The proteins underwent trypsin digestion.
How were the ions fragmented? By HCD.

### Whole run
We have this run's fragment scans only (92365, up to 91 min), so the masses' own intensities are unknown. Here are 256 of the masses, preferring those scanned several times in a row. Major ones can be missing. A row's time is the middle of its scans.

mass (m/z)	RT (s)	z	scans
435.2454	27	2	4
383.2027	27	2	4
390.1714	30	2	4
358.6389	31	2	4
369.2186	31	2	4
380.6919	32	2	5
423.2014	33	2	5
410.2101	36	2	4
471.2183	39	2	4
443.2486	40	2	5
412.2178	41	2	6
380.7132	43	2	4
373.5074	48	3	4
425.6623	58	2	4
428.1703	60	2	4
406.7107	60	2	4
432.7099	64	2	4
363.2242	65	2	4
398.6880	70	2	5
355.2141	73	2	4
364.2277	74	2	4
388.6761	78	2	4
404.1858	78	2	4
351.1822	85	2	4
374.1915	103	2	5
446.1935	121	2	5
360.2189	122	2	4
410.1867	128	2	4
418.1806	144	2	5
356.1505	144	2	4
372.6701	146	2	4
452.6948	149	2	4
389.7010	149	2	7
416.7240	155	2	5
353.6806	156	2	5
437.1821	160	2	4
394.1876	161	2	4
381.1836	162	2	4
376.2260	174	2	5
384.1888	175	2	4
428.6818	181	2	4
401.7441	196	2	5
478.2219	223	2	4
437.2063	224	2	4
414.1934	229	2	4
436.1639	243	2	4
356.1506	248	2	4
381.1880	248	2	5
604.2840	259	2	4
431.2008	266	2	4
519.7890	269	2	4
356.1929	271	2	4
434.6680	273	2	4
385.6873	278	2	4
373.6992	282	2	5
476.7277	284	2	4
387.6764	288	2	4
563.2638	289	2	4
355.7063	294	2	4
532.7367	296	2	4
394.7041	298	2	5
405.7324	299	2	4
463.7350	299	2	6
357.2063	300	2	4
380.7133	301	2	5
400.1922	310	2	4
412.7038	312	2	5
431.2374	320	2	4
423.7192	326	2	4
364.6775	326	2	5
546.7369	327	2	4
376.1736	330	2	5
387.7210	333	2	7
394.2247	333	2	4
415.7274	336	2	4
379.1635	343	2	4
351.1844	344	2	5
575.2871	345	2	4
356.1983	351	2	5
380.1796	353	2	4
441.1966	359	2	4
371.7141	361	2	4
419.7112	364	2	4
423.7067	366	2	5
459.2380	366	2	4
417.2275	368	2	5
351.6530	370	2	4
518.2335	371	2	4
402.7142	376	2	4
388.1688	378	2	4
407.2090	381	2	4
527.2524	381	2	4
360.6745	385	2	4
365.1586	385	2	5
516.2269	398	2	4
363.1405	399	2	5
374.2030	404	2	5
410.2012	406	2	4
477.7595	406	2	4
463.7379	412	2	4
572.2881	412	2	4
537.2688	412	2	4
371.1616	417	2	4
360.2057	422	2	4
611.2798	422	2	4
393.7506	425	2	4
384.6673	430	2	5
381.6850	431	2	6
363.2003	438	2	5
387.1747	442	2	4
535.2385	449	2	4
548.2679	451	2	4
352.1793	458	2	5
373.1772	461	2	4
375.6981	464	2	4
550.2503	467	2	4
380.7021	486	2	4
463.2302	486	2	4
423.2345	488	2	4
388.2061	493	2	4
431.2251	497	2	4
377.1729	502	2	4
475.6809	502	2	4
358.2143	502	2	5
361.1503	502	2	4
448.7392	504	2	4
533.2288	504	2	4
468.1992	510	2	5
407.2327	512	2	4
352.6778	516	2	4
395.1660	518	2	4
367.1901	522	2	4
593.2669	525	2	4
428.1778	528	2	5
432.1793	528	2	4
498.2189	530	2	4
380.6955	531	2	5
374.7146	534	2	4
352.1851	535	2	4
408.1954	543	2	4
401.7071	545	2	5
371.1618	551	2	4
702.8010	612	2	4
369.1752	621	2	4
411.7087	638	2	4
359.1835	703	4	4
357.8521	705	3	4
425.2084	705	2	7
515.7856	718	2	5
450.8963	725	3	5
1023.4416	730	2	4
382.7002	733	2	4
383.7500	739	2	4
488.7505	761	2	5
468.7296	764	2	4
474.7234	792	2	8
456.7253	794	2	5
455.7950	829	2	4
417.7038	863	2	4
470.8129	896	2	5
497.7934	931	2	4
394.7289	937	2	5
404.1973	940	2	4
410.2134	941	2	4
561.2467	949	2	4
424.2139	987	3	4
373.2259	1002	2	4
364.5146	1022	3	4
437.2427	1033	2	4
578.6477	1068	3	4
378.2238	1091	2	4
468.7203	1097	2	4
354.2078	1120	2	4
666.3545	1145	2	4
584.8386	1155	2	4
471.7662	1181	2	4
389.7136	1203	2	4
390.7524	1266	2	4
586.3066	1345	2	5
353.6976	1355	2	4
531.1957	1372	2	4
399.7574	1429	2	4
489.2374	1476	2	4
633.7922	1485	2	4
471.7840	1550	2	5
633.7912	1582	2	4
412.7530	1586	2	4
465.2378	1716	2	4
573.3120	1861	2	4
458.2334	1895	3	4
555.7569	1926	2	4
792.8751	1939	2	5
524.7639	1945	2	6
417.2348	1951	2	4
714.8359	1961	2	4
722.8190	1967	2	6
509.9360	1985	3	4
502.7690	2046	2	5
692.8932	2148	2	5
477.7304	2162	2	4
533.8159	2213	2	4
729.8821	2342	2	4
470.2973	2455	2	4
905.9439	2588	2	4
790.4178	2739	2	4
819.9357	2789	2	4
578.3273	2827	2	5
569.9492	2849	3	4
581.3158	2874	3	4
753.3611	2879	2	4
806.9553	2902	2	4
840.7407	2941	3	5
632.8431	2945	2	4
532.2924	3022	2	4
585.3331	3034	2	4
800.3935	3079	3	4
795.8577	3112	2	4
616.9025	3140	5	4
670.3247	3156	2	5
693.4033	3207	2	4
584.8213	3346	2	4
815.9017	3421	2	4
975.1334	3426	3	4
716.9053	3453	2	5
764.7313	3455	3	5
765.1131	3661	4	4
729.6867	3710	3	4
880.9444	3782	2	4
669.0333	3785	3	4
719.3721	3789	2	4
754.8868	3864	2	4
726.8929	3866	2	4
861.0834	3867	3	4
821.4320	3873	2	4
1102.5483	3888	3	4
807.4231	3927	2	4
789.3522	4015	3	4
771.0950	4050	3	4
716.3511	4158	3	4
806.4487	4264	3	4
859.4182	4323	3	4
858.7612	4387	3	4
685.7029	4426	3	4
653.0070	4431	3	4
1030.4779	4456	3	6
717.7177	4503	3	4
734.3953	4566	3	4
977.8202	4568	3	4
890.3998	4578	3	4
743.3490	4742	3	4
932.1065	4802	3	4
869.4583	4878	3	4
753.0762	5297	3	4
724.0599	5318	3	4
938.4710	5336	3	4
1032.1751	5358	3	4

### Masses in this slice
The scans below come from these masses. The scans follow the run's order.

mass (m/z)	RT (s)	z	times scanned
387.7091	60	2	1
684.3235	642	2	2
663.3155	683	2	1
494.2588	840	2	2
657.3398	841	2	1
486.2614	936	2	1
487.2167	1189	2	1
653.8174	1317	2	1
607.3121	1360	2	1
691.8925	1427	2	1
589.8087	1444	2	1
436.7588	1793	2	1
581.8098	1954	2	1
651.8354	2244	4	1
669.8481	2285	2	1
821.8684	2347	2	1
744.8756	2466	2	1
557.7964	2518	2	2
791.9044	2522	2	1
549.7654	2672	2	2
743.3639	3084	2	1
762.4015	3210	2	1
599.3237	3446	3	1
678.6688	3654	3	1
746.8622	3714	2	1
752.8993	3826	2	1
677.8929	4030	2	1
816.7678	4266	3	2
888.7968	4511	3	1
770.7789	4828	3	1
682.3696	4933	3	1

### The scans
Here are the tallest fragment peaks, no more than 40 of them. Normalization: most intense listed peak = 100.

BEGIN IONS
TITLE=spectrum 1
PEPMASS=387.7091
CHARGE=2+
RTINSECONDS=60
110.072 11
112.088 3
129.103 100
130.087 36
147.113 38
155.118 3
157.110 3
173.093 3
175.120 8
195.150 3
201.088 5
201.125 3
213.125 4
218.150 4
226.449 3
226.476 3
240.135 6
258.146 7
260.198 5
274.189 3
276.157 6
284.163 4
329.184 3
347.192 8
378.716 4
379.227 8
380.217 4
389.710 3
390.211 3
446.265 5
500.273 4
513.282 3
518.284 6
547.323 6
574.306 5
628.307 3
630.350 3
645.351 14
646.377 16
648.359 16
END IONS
Ions assigned:
- 147.11: y1
- 276.16: y2
- 347.19: y3
- 628.31: b6
- 129.10: y1-H2O
- 130.09: y1-NH3
- 258.15: y2-H2O
- 329.18: y3-H2O
- 112.09: immonium R-NH3
What it could be:
1) RAAEAEK (35%)
2) other (65%)

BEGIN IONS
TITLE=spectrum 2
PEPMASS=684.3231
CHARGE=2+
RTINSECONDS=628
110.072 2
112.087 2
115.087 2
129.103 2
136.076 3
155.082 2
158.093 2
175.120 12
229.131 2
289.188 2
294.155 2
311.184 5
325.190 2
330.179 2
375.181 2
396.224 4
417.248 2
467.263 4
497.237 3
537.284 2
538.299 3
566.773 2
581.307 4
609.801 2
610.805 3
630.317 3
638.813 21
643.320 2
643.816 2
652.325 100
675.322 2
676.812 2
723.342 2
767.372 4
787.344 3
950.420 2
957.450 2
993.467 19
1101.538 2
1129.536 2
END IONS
Ions assigned:
- 175.12: y1
- 581.31: y5
- 767.37: y7
- 993.47: y9
- 497.24: y9++
- 610.81: y11++
- 375.18: b3
- 787.34: b7
- 158.09: y1-NH3
- 229.13: y2-NH3
- 330.18: y3-NH3
- 566.77: y10-NH3++
- 155.08: b2-CH4SO
- 311.18: b3-CH4SO
- 723.34: b7-CH4SO
- 957.45: b9-CH4SO
- 1129.54: b11-CH4SO
- 652.33: parent-CH4SO++
- 675.32: parent-H2O++
- 112.09: immonium R-NH3
- 136.08: immonium Y
What it could be:
1) M(ox)ARPEGEYATAR (75%)
2) other (25%)

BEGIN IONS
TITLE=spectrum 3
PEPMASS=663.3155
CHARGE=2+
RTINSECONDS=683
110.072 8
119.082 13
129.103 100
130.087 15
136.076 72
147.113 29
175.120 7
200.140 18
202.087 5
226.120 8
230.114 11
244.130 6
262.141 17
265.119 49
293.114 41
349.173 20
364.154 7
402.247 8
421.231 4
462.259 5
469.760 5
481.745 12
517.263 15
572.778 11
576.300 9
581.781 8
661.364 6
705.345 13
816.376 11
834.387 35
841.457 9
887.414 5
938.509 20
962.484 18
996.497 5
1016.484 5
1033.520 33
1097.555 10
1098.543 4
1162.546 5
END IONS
Ions assigned:
- 147.11: y1
- 262.14: y2
- 349.17: y3
- 462.26: y4
- 576.30: y5
- 705.35: y6
- 834.39: y7
- 962.48: y8
- 481.75: y8++
- 1033.52: y9
- 517.26: y9++
- 581.78: y10++
- 293.11: b2
- 364.15: b3
- 129.10: y1-H2O
- 130.09: y1-NH3
- 244.13: y2-H2O
- 816.38: y7-H2O
- 1016.48: y9-NH3
- 572.78: y10-H2O++
- 265.12: a2
- 200.14: internal-AK
- 136.08: immonium Y
What it could be:
1) YEAKEENLSDK (99%)

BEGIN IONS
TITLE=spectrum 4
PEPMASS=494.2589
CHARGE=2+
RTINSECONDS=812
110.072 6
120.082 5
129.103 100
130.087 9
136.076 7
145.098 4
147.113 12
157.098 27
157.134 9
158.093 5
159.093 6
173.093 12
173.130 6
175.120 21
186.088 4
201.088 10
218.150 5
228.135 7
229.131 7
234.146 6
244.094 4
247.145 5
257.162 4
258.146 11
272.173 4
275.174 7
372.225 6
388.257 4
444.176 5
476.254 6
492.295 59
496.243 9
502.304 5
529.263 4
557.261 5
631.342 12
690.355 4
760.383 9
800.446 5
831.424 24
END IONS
Ions assigned:
- 147.11: y1
- 275.17: y2
- 388.26: y3
- 502.30: y4
- 631.34: y5
- 760.38: y6
- 831.42: y7
- 157.10: b2
- 228.14: b3
- 130.09: y1-NH3
- 257.16: y2-H2O
- 258.15: y2-NH3
- 129.10: a2
- 173.09: internal-AE-CO
- 201.09: internal-AE
- 244.09: internal-EN
- 444.18: internal-AEEN
What it could be:
1) GVAEENIQK (99%)

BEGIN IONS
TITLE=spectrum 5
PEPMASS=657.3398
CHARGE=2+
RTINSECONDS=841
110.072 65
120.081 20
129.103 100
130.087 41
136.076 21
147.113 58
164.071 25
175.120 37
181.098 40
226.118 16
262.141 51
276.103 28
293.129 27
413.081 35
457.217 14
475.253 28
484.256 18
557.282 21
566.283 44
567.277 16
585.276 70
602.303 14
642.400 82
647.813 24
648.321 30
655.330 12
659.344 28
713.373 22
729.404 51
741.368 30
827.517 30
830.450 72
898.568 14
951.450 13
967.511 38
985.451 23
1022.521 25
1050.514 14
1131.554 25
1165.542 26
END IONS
Ions assigned:
- 175.12: y1
- 729.40: y8
- 830.45: y9
- 967.51: y10
- 484.26: y10++
- 585.28: b5
- 475.25: y10-H2O++
- 557.28: a5
- 110.07: immonium H
- 120.08: immonium F
What it could be:
1) FAQHTGANAIAGR (90%)

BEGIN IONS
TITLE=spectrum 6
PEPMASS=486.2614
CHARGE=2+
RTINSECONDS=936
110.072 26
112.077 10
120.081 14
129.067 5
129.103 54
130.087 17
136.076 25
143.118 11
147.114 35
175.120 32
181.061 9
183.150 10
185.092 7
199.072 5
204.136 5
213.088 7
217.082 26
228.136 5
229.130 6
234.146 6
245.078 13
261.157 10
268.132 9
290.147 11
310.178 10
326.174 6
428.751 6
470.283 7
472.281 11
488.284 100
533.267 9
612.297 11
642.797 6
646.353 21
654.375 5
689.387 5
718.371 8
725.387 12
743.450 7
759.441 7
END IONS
Ions assigned:
- 175.12: y1
- 290.15: y2
- 533.27: y4
- 646.35: y5
- 759.44: y6
- 428.75: y7++
- 213.09: b2
- 326.17: b3
- 185.09: a2
What it could be:
1) DPILKDDR (99%)

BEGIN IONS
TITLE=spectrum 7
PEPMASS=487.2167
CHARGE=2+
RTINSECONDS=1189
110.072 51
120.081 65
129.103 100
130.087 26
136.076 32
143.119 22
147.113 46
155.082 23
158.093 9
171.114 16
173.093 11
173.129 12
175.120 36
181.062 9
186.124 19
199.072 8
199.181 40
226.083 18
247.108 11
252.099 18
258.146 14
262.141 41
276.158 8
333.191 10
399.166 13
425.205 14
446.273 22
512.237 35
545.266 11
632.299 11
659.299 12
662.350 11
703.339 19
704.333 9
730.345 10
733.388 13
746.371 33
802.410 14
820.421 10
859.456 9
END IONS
Ions assigned:
- 147.11: y1
- 262.14: y2
- 425.21: y3
- 512.24: y4
- 730.35: y6
- 129.10: y1-H2O
- 130.09: y1-NH3
- 226.08: b2-H2O
- 120.08: immonium F
- 136.08: immonium Y
What it could be:
1) ENAFSYDK (99%)

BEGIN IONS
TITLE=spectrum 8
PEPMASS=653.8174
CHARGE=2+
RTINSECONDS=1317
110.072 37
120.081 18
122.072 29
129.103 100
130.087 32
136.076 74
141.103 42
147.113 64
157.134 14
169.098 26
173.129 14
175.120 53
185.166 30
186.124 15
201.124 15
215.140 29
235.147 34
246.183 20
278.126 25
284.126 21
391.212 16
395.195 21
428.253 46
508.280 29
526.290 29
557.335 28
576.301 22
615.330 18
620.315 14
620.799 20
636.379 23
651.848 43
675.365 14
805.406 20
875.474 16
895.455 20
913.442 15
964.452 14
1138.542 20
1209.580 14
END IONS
Ions assigned:
- 147.11: y1
- 246.18: y2
- 576.30: y6
- 675.37: y7
- 895.46: y9
- 1138.54: y12
- 1209.58: y13
- 169.10: b2
- 284.13: b3
- 129.10: y1-H2O
- 130.09: y1-NH3
- 141.10: a2
- 136.08: immonium Y
What it could be:
1) PADGAGYVGTGDVK (99%)

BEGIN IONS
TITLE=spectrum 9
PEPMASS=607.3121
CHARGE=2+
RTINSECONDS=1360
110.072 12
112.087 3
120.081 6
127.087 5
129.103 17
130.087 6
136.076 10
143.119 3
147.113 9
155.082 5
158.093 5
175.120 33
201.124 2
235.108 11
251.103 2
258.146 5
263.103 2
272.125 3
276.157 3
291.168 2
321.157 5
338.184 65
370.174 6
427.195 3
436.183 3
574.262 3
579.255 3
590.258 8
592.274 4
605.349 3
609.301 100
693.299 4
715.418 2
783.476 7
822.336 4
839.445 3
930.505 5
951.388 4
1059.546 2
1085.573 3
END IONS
Ions assigned:
- 175.12: y1
- 715.42: y6
- 930.51: y8
- 1059.55: y9
- 155.08: b2
- 158.09: y1-NH3
- 127.09: a2
- 112.09: immonium R-NH3
What it could be:
1) GPESQENIAIR (90%)

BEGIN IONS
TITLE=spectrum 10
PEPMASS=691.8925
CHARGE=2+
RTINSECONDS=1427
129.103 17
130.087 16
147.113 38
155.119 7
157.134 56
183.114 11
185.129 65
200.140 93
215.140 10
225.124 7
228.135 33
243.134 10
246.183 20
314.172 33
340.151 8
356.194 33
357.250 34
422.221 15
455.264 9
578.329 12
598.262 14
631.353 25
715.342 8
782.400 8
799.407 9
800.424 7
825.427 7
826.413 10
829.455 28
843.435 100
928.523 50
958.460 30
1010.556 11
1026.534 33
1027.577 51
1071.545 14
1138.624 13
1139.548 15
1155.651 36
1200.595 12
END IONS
Ions assigned:
- 147.11: y1
- 357.25: y3
- 829.46: y7
- 928.52: y8
- 1155.65: y10
- 578.33: y10++
- 228.14: b2
- 356.19: b3
- 455.26: b4
- 1026.53: b9
- 129.10: y1-H2O
- 130.09: y1-NH3
- 1010.56: y9-NH3
- 1138.62: y10-NH3
- 200.14: a2
What it could be:
1) NIQVVSNRDPLK (99%)
Another precursor seems to contribute: ALEIDPDNRDVK, charge 2, m/z 692.86; its peaks: b2 185.13, y2 246.18, b3 314.17, y5 631.35, y7 843.44, y8 958.46, y9 1071.55, y10 1200.60

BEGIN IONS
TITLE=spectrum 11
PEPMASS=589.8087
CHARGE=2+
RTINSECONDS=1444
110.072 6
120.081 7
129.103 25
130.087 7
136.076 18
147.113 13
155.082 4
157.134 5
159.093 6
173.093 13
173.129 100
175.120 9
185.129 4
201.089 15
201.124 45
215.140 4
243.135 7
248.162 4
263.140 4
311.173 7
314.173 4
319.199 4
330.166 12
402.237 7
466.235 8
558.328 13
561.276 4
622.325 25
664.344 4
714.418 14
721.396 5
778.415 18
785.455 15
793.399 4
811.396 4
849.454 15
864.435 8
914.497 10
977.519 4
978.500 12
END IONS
Ions assigned:
- 147.11: y1
- 248.16: y2
- 319.20: y3
- 466.24: y4
- 622.33: y6
- 721.40: y7
- 778.42: y8
- 849.45: y9
- 978.50: y10
- 201.12: b2
- 330.17: b3
- 129.10: y1-H2O
- 130.09: y1-NH3
- 402.24: y4-CH4SO
- 558.33: y6-CH4SO
- 714.42: y8-CH4SO
- 785.46: y9-CH4SO
- 914.50: y10-CH4SO
- 173.13: a2
- 155.08: internal-AT-H2O
- 173.09: internal-AT
- 201.09: internal-EA
- 215.14: internal-LE-CO
- 243.14: internal-LE
- 314.17: internal-LEA
What it could be:
1) SLEAGVGVM(ox)ATK (99%)

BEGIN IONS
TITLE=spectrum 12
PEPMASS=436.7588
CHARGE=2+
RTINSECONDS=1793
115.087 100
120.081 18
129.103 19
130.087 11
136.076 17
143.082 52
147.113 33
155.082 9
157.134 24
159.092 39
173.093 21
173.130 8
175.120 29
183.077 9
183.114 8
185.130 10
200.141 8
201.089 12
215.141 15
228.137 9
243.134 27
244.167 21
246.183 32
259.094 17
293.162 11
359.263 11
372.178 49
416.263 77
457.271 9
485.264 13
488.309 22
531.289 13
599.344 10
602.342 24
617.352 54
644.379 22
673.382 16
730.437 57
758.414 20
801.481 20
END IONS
Ions assigned:
- 147.11: y1
- 246.18: y2
- 359.26: y3
- 488.31: y4
- 617.35: y5
- 730.44: y6
- 801.48: y7
- 143.08: b2
- 129.10: y1-H2O
- 130.09: y1-NH3
- 599.34: y5-H2O
- 115.09: a2
- 157.13: internal-AL-CO
- 185.13: internal-AL
- 215.14: internal-LE-CO
- 243.13: internal-LE
- 259.09: internal-EE
- 372.18: internal-LEE
- 485.26: internal-LEEI
What it could be:
1) AALEEIVK (99%)

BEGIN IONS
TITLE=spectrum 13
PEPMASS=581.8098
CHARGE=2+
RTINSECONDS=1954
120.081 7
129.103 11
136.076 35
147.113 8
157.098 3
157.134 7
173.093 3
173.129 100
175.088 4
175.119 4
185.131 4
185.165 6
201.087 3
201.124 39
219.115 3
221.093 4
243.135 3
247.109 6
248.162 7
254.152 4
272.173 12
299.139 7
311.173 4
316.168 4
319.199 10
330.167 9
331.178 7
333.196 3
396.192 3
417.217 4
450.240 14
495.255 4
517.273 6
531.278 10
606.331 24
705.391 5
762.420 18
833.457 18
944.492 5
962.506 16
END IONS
Against scan 11, this peptide measures about 16.00 Da lighter. Recurring here: that scan's b2, b3, y1, y2 and y3. Moved by the same mass: that scan's y4 to 450.24, y6 to 606.33, y8 to 762.42, y9 to 833.46, y10 to 962.51.
Ions assigned:
- 147.11: y1
- 248.16: y2
- 319.20: y3
- 450.24: y4
- 606.33: y6
- 762.42: y8
- 833.46: y9
- 962.51: y10
- 201.12: b2
- 330.17: b3
- 129.10: y1-H2O
- 944.49: y10-H2O
- 173.13: a2
- 157.10: internal-GV
- 173.09: internal-AT
- 201.09: internal-EA
- 243.14: internal-LE
What it could be:
1) SLEAGVGVMATK (99%)

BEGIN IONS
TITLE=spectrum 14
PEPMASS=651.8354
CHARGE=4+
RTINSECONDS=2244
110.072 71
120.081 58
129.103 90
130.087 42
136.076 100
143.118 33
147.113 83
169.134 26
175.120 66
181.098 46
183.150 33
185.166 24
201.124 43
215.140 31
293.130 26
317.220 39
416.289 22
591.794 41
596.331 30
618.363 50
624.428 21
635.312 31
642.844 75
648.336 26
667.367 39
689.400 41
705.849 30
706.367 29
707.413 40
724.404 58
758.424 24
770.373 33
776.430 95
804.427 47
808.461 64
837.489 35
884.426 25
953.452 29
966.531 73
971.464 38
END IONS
Ions assigned:
- 175.12: y1
- 596.33: y6
- 667.37: y7
- 804.43: y8
- 591.79: y11++
- 648.34: y12++
- 705.85: y13++
- 770.37: y14++
- 884.43: y16++
- 724.40: b6
- 837.49: b7
- 966.53: b8
- 215.14: a2
- 110.07: immonium H
- 136.08: immonium Y
What it could be:
1) ELRPVELEVEDISYQHAGHAGVR (99%)

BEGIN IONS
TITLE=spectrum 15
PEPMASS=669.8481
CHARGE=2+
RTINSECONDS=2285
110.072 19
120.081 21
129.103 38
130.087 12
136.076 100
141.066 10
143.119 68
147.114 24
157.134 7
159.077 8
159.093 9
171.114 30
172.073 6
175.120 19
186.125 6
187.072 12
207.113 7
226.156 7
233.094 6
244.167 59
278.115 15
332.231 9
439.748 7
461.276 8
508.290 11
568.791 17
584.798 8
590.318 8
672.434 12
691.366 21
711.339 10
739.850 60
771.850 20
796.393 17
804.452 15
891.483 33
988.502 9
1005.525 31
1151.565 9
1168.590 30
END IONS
Ions assigned:
- 147.11: y1
- 332.23: y3
- 461.28: y4
- 590.32: y5
- 691.37: y6
- 804.45: y7
- 891.48: y8
- 1005.53: y9
- 1168.59: y10
- 584.80: y10++
- 171.11: b2
- 129.10: y1-H2O
- 130.09: y1-NH3
- 988.50: y9-NH3
- 1151.57: y10-NH3
- 143.12: a2
- 159.08: internal-EG-CO
- 186.13: internal-GK
- 187.07: internal-EG
- 278.12: internal-YN
- 136.08: immonium Y
What it could be:
1) AVYNSLTEEGKK (99%)

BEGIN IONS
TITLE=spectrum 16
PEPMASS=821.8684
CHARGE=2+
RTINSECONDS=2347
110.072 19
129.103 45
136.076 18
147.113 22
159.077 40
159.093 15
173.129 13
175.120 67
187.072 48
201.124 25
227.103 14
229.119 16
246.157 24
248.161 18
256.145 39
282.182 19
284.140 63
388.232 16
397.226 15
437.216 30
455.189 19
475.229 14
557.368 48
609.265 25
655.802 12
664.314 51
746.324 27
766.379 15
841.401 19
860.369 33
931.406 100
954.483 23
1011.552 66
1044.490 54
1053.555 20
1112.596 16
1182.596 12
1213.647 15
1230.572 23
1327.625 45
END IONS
Ions assigned:
- 175.12: y1
- 437.22: y3
- 609.27: y5
- 746.32: y6
- 860.37: y7
- 931.41: y8
- 1044.49: y9
- 1230.57: y10
- 1327.63: y11
- 664.31: y11++
- 187.07: b2
- 655.80: y11-NH3++
- 159.08: a2
- 227.10: internal-EP
- 256.15: internal-PW-CO
- 284.14: internal-PW
- 397.23: internal-PWI
- 110.07: immonium H
- 159.09: immonium W
What it could be:
1) DAEPWIANHGDFN(deam)R (98%)

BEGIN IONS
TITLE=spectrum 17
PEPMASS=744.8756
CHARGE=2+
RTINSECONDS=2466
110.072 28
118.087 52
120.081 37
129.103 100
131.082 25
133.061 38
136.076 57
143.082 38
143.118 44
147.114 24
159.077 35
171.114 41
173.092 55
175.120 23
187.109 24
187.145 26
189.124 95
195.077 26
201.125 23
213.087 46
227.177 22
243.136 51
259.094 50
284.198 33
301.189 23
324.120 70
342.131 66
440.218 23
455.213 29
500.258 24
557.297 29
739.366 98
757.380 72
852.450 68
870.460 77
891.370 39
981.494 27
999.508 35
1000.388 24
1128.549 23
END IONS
Ions assigned:
- 118.09: y1
- 189.12: y2
- 757.38: b7
- 870.46: b8
- 999.51: b9
- 500.26: b9++
- 1128.55: b10
- 171.11: y2-H2O
- 440.22: b4-H2O
- 739.37: b7-H2O
- 852.45: b8-H2O
- 981.49: b9-H2O
- 173.09: a2
- 301.19: a3
- 284.20: internal-GII
What it could be:
1) EAKEEGIIEETAAV (90%)

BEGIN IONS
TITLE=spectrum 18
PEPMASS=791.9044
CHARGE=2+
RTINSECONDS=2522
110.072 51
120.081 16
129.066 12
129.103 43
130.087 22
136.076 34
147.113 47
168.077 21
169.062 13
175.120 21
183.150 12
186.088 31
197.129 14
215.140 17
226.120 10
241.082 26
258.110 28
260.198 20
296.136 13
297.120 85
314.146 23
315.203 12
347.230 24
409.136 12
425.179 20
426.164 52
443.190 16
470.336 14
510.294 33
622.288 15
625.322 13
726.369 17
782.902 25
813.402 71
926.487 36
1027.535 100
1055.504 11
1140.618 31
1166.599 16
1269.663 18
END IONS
Ions assigned:
- 147.11: y1
- 260.20: y2
- 347.23: y3
- 510.29: y4
- 625.32: y5
- 726.37: y6
- 813.40: y7
- 926.49: y8
- 1027.54: y9
- 1140.62: y10
- 1269.66: y11
- 186.09: b2
- 314.15: b3
- 443.19: b4
- 129.10: y1-H2O
- 130.09: y1-NH3
- 168.08: b2-H2O
- 169.06: b2-NH3
- 296.14: b3-H2O
- 297.12: b3-NH3
- 425.18: b4-H2O
- 426.16: b4-NH3
- 1055.50: b10-H2O
- 782.90: parent-H2O++
- 197.13: internal-IT-H2O
- 215.14: internal-IT
- 258.11: internal-QE
- 136.08: immonium Y
What it could be:
1) QGQEITISTDYSIK (99%)

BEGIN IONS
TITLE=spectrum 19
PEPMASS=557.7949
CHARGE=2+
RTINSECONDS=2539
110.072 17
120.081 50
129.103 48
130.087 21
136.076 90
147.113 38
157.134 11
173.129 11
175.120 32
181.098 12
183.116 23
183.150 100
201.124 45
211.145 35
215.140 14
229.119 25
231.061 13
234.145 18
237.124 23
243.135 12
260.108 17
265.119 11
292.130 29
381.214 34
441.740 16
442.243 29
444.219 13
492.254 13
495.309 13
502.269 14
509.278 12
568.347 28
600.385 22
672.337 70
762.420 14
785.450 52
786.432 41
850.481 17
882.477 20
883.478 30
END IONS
Ions assigned:
- 175.12: y1
- 600.39: y6
- 785.45: y8
- 231.06: b2
What it could be:
1) DDVGQAAGLLR (65%)
2) other (35%)

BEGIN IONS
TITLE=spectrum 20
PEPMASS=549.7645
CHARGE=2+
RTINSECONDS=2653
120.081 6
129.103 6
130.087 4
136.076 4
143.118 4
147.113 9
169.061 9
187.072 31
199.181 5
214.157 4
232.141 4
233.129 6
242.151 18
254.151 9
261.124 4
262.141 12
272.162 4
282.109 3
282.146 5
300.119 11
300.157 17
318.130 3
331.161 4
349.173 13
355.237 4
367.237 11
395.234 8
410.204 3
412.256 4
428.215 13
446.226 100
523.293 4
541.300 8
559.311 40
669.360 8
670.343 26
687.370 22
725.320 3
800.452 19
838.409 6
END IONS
Ions assigned: no ion series assigned
What it could be: no reliable match
Several fragments fit a peptide of similar m/z: EGLLQLPSDK, charge 2, m/z 550.30; its peaks: y1 147.11, b2 187.07, y2 262.14, b3 300.16, y3 349.17, y4 446.23, b5 541.30, y5 559.31, y6 687.37, y7 800.45

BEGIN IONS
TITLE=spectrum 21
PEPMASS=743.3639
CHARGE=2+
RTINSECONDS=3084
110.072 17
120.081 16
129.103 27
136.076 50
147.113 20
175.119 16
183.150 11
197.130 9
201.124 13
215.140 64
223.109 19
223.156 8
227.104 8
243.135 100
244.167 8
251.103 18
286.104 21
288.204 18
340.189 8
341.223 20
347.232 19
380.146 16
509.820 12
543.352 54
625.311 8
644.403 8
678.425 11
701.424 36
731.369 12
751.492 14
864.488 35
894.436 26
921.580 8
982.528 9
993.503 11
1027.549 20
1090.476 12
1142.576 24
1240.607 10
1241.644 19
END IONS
Ions assigned:
- 175.12: y1
- 288.20: y2
- 731.37: y7
- 894.44: y8
- 993.50: y9
- 251.10: b2
- 380.15: b3
- 223.11: a2
- 136.08: immonium Y
What it could be:
1) SYELVYGVGDDIR (99%)

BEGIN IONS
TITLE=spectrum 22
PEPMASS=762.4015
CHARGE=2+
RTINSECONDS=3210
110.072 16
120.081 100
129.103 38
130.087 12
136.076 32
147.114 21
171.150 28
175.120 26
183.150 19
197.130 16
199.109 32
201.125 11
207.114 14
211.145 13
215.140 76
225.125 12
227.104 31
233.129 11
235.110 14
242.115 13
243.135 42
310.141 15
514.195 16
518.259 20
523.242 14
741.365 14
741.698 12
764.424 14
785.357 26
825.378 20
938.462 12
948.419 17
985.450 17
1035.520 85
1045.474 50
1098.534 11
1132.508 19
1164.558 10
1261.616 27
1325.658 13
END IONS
Ions assigned:
- 147.11: y1
- 985.45: y9
- 1098.53: y10
- 1325.66: y13
- 129.10: y1-H2O
- 130.09: y1-NH3
- 171.15: a2
- 136.08: immonium Y
What it could be:
1) VVGGLLSTYDLSGDK (90%)

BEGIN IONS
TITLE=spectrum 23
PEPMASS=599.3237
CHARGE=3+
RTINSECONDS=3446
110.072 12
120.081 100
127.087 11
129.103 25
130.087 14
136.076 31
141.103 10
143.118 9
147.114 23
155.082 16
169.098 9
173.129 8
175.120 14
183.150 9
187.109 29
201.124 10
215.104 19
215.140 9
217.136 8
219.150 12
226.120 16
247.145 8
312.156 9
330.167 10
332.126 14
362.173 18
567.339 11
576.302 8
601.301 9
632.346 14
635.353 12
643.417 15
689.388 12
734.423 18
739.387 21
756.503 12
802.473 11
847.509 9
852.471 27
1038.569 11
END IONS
Ions assigned:
- 175.12: y1
- 567.34: y5
- 739.39: y7
- 852.47: y8
- 1038.57: y10
- 632.35: y13++
- 215.10: b2
- 362.17: b3
- 187.11: a2
- 127.09: internal-PG-CO
- 141.10: internal-AP-CO
- 155.08: internal-PG
- 169.10: internal-AP
- 219.15: internal-VF-CO
- 226.12: internal-APG
- 247.15: internal-VF
- 110.07: immonium H
- 120.08: immonium F
What it could be:
1) DVFVAPGASVIGDVHVGR at M+1 (90%)

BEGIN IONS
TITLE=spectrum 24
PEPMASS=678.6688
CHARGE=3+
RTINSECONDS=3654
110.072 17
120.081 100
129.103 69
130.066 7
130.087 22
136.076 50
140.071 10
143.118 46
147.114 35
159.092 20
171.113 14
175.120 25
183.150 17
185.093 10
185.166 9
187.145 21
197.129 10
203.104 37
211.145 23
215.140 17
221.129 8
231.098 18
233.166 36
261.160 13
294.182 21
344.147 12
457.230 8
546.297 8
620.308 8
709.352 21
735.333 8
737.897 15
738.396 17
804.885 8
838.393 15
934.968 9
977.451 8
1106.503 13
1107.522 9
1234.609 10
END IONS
Ions assigned:
- 147.11: y1
- 620.31: y5
- 735.33: y6
- 977.45: y8
- 1106.50: y9
- 1234.61: y10
- 231.10: b2
- 129.10: y1-H2O
- 130.09: y1-NH3
- 130.07: y2-NH3++
- 203.10: a2
- 344.15: internal-DDI
- 457.23: internal-DDIL
- 159.09: immonium W
What it could be:
1) TEDDILLKEELDSWAEK (90%)

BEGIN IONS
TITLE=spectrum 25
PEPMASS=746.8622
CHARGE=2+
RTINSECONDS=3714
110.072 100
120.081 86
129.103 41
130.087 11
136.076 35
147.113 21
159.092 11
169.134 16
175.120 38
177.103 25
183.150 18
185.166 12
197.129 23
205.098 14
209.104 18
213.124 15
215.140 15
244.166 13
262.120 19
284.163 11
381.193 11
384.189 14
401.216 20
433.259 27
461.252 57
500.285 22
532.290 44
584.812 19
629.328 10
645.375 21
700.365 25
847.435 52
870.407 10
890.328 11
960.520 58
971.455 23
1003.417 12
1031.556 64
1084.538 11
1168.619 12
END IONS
Ions assigned:
- 147.11: y1
- 870.41: y8
- 971.46: y9
- 1084.54: y10
- 205.10: b2
- 262.12: b3
- 129.10: y1-H2O
- 130.09: y1-NH3
- 177.10: a2
- 120.08: immonium F
What it could be:
1) GFGFITFSSAEAMK (90%)

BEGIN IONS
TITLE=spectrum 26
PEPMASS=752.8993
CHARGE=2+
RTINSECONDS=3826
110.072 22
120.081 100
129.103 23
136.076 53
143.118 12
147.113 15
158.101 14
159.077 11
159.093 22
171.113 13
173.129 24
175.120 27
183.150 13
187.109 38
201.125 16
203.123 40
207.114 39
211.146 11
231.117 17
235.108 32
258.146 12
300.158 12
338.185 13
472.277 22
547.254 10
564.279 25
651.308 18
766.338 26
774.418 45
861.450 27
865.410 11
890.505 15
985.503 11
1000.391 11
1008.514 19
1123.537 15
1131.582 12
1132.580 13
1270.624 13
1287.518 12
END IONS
Ions assigned:
- 147.11: y1
- 472.28: y4
- 159.08: b2
- 129.10: y1-H2O
- 136.08: immonium Y
What it could be:
1) SALDYLELQPDLK (90%)

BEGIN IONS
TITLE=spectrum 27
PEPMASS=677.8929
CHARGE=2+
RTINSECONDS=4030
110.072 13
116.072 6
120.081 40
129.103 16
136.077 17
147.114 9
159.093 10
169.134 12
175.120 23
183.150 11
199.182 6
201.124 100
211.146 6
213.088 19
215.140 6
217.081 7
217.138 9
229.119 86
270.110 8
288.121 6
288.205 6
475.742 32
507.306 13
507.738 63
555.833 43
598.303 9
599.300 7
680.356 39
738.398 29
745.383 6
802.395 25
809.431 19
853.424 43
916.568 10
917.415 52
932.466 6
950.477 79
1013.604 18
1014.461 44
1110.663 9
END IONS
Ions assigned:
- 175.12: y1
- 288.21: y2
- 1013.60: y9
- 507.31: y9++
- 1110.66: y10
- 555.83: y10++
- 217.14: a2
What it could be:
1) LMPPSSLDLLLR (75%)
2) other (25%)

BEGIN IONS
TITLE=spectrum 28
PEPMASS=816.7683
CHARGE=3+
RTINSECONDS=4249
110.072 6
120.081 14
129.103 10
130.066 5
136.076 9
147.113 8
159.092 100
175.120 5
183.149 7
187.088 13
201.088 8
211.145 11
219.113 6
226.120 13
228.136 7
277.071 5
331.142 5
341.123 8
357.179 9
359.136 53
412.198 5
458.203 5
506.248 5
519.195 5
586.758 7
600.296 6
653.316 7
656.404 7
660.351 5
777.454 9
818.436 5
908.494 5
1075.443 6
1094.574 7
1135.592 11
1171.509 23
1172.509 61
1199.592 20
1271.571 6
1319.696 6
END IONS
Ions assigned:
- 175.12: y1
- 1199.59: y10
- 600.30: y10++
- 228.14: b2
- 357.18: b3
- 1135.59: y10-CH4SO
- 110.07: immonium H
What it could be:
1) LNEVDIIEPLIPSIM(ox)SNLEHR (60%)
2) other (40%)
Another precursor seems to contribute: EAIPQWMPFISSVK, charge 2, m/z 816.93; its peaks: y1 147.11, b2 201.09, y7 777.45, y8 908.49, y9 1094.57, y11 1319.70

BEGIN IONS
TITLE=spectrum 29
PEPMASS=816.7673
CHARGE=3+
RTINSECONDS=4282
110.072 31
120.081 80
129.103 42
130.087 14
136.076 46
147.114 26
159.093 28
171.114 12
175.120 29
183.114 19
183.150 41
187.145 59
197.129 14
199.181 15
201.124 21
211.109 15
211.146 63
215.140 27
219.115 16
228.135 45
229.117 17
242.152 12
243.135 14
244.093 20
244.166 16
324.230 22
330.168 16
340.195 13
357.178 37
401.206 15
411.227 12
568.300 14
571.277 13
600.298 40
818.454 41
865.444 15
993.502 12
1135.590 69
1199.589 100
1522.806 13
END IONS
Ions assigned:
- 175.12: y1
- 1199.59: y10
- 600.30: y10++
- 1522.81: y13
- 228.14: b2
- 357.18: b3
- 571.28: b5
- 1135.59: y10-CH4SO
- 568.30: y10-CH4SO++
- 211.11: b2-NH3
- 324.23: internal-PLI
- 110.07: immonium H
What it could be:
1) LNEVDIIEPLIPSIM(ox)SNLEHR (90%)

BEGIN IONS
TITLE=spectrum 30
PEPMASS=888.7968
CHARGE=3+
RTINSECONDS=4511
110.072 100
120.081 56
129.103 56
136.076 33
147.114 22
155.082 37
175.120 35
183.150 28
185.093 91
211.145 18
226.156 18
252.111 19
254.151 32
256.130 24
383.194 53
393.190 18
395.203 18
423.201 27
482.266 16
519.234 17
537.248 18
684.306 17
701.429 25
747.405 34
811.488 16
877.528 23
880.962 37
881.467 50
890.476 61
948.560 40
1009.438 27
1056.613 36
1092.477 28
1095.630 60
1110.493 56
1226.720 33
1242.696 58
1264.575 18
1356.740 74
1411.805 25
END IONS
Ions assigned: no ion series assigned
What it could be: unassigned

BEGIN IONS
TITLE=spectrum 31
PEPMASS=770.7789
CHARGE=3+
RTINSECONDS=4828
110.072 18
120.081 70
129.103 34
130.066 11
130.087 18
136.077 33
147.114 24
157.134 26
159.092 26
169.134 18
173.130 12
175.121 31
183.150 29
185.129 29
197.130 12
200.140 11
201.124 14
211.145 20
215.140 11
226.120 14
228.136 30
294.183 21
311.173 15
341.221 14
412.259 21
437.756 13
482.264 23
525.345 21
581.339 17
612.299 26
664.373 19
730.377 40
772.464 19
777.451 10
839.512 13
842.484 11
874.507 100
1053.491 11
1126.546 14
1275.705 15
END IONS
Ions assigned:
- 147.11: y1
- 294.18: y2
- 197.13: y3++
- 664.37: y6
- 777.45: y7
- 874.51: y8
- 437.76: y8++
- 581.34: y11++
- 1275.71: y12
- 185.13: b2
- 412.26: b4
- 525.35: b5
- 839.51: b8
- 129.10: y1-H2O
- 130.09: y1-NH3
- 157.13: a2
- 173.13: internal-IS-CO
- 183.15: internal-PI-CO
- 200.14: internal-IN-CO
- 201.12: internal-IS
- 211.15: internal-PI
- 228.14: internal-IN
- 311.17: internal-NPV
- 341.22: internal-IIN
- 482.26: internal-PIAAE
- 120.08: immonium F
What it could be:
1) AIINIISNPVNSTVPIAAEVFK (90%)

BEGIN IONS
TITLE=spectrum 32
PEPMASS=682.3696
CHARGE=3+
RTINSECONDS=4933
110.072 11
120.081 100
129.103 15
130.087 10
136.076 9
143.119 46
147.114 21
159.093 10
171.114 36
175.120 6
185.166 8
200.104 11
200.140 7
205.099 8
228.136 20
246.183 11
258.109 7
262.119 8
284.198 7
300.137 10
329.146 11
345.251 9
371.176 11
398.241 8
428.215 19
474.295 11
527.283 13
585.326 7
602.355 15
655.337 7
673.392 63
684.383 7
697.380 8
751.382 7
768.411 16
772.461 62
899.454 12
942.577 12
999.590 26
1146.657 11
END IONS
Ions assigned:
- 147.11: y1
- 246.18: y2
- 673.39: y6
- 772.46: y7
- 999.59: y10
- 1146.66: y11
- 171.11: b2
- 284.20: b3
- 398.24: b4
- 697.38: b7
- 768.41: b8
- 899.45: b9
- 129.10: y1-H2O
- 130.09: y1-NH3
- 751.38: b8-NH3
- 143.12: a2
- 200.14: internal-LN-CO
- 205.10: internal-FG
- 228.14: internal-LN
- 258.11: internal-QE
- 262.12: internal-FGG
- 300.14: internal-PMA
- 371.18: internal-PMAA
- 428.22: internal-GQEL
- 120.08: immonium F
What it could be:
1) AVLNPMAAMFGGIVGQELVK (99%)

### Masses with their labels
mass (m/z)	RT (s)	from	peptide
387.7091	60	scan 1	RAAEAEK (only a guess)
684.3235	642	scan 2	M(ox)ARPEGEYATAR (uncertain)
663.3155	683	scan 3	YEAKEENLSDK
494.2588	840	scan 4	GVAEENIQK
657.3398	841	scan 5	FAQHTGANAIAGR
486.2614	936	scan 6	DPILKDDR
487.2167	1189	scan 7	ENAFSYDK
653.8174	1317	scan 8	PADGAGYVGTGDVK
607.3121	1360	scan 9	GPESQENIAIR
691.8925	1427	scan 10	NIQVVSNRDPLK
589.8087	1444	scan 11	SLEAGVGVM(ox)ATK
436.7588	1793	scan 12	AALEEIVK
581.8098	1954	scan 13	SLEAGVGVMATK
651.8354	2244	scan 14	ELRPVELEVEDISYQHAGHAGVR
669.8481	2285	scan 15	AVYNSLTEEGKK
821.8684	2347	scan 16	DAEPWIANHGDFN(deam)R
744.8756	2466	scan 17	EAKEEGIIEETAAV
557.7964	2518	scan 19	DDVGQAAGLLR (uncertain)
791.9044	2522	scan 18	QGQEITISTDYSIK
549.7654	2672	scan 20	not assigned
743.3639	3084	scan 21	SYELVYGVGDDIR
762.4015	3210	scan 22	VVGGLLSTYDLSGDK
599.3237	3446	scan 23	DVFVAPGASVIGDVHVGR at M+1
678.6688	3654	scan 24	TEDDILLKEELDSWAEK
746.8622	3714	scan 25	GFGFITFSSAEAMK
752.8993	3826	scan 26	SALDYLELQPDLK
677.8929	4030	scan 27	LMPPSSLDLLLR (uncertain)
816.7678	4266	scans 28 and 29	LNEVDIIEPLIPSIM(ox)SNLEHR
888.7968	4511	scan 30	not assigned
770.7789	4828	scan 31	AIINIISNPVNSTVPIAAEVFK
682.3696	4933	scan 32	AVLNPMAAMFGGIVGQELVK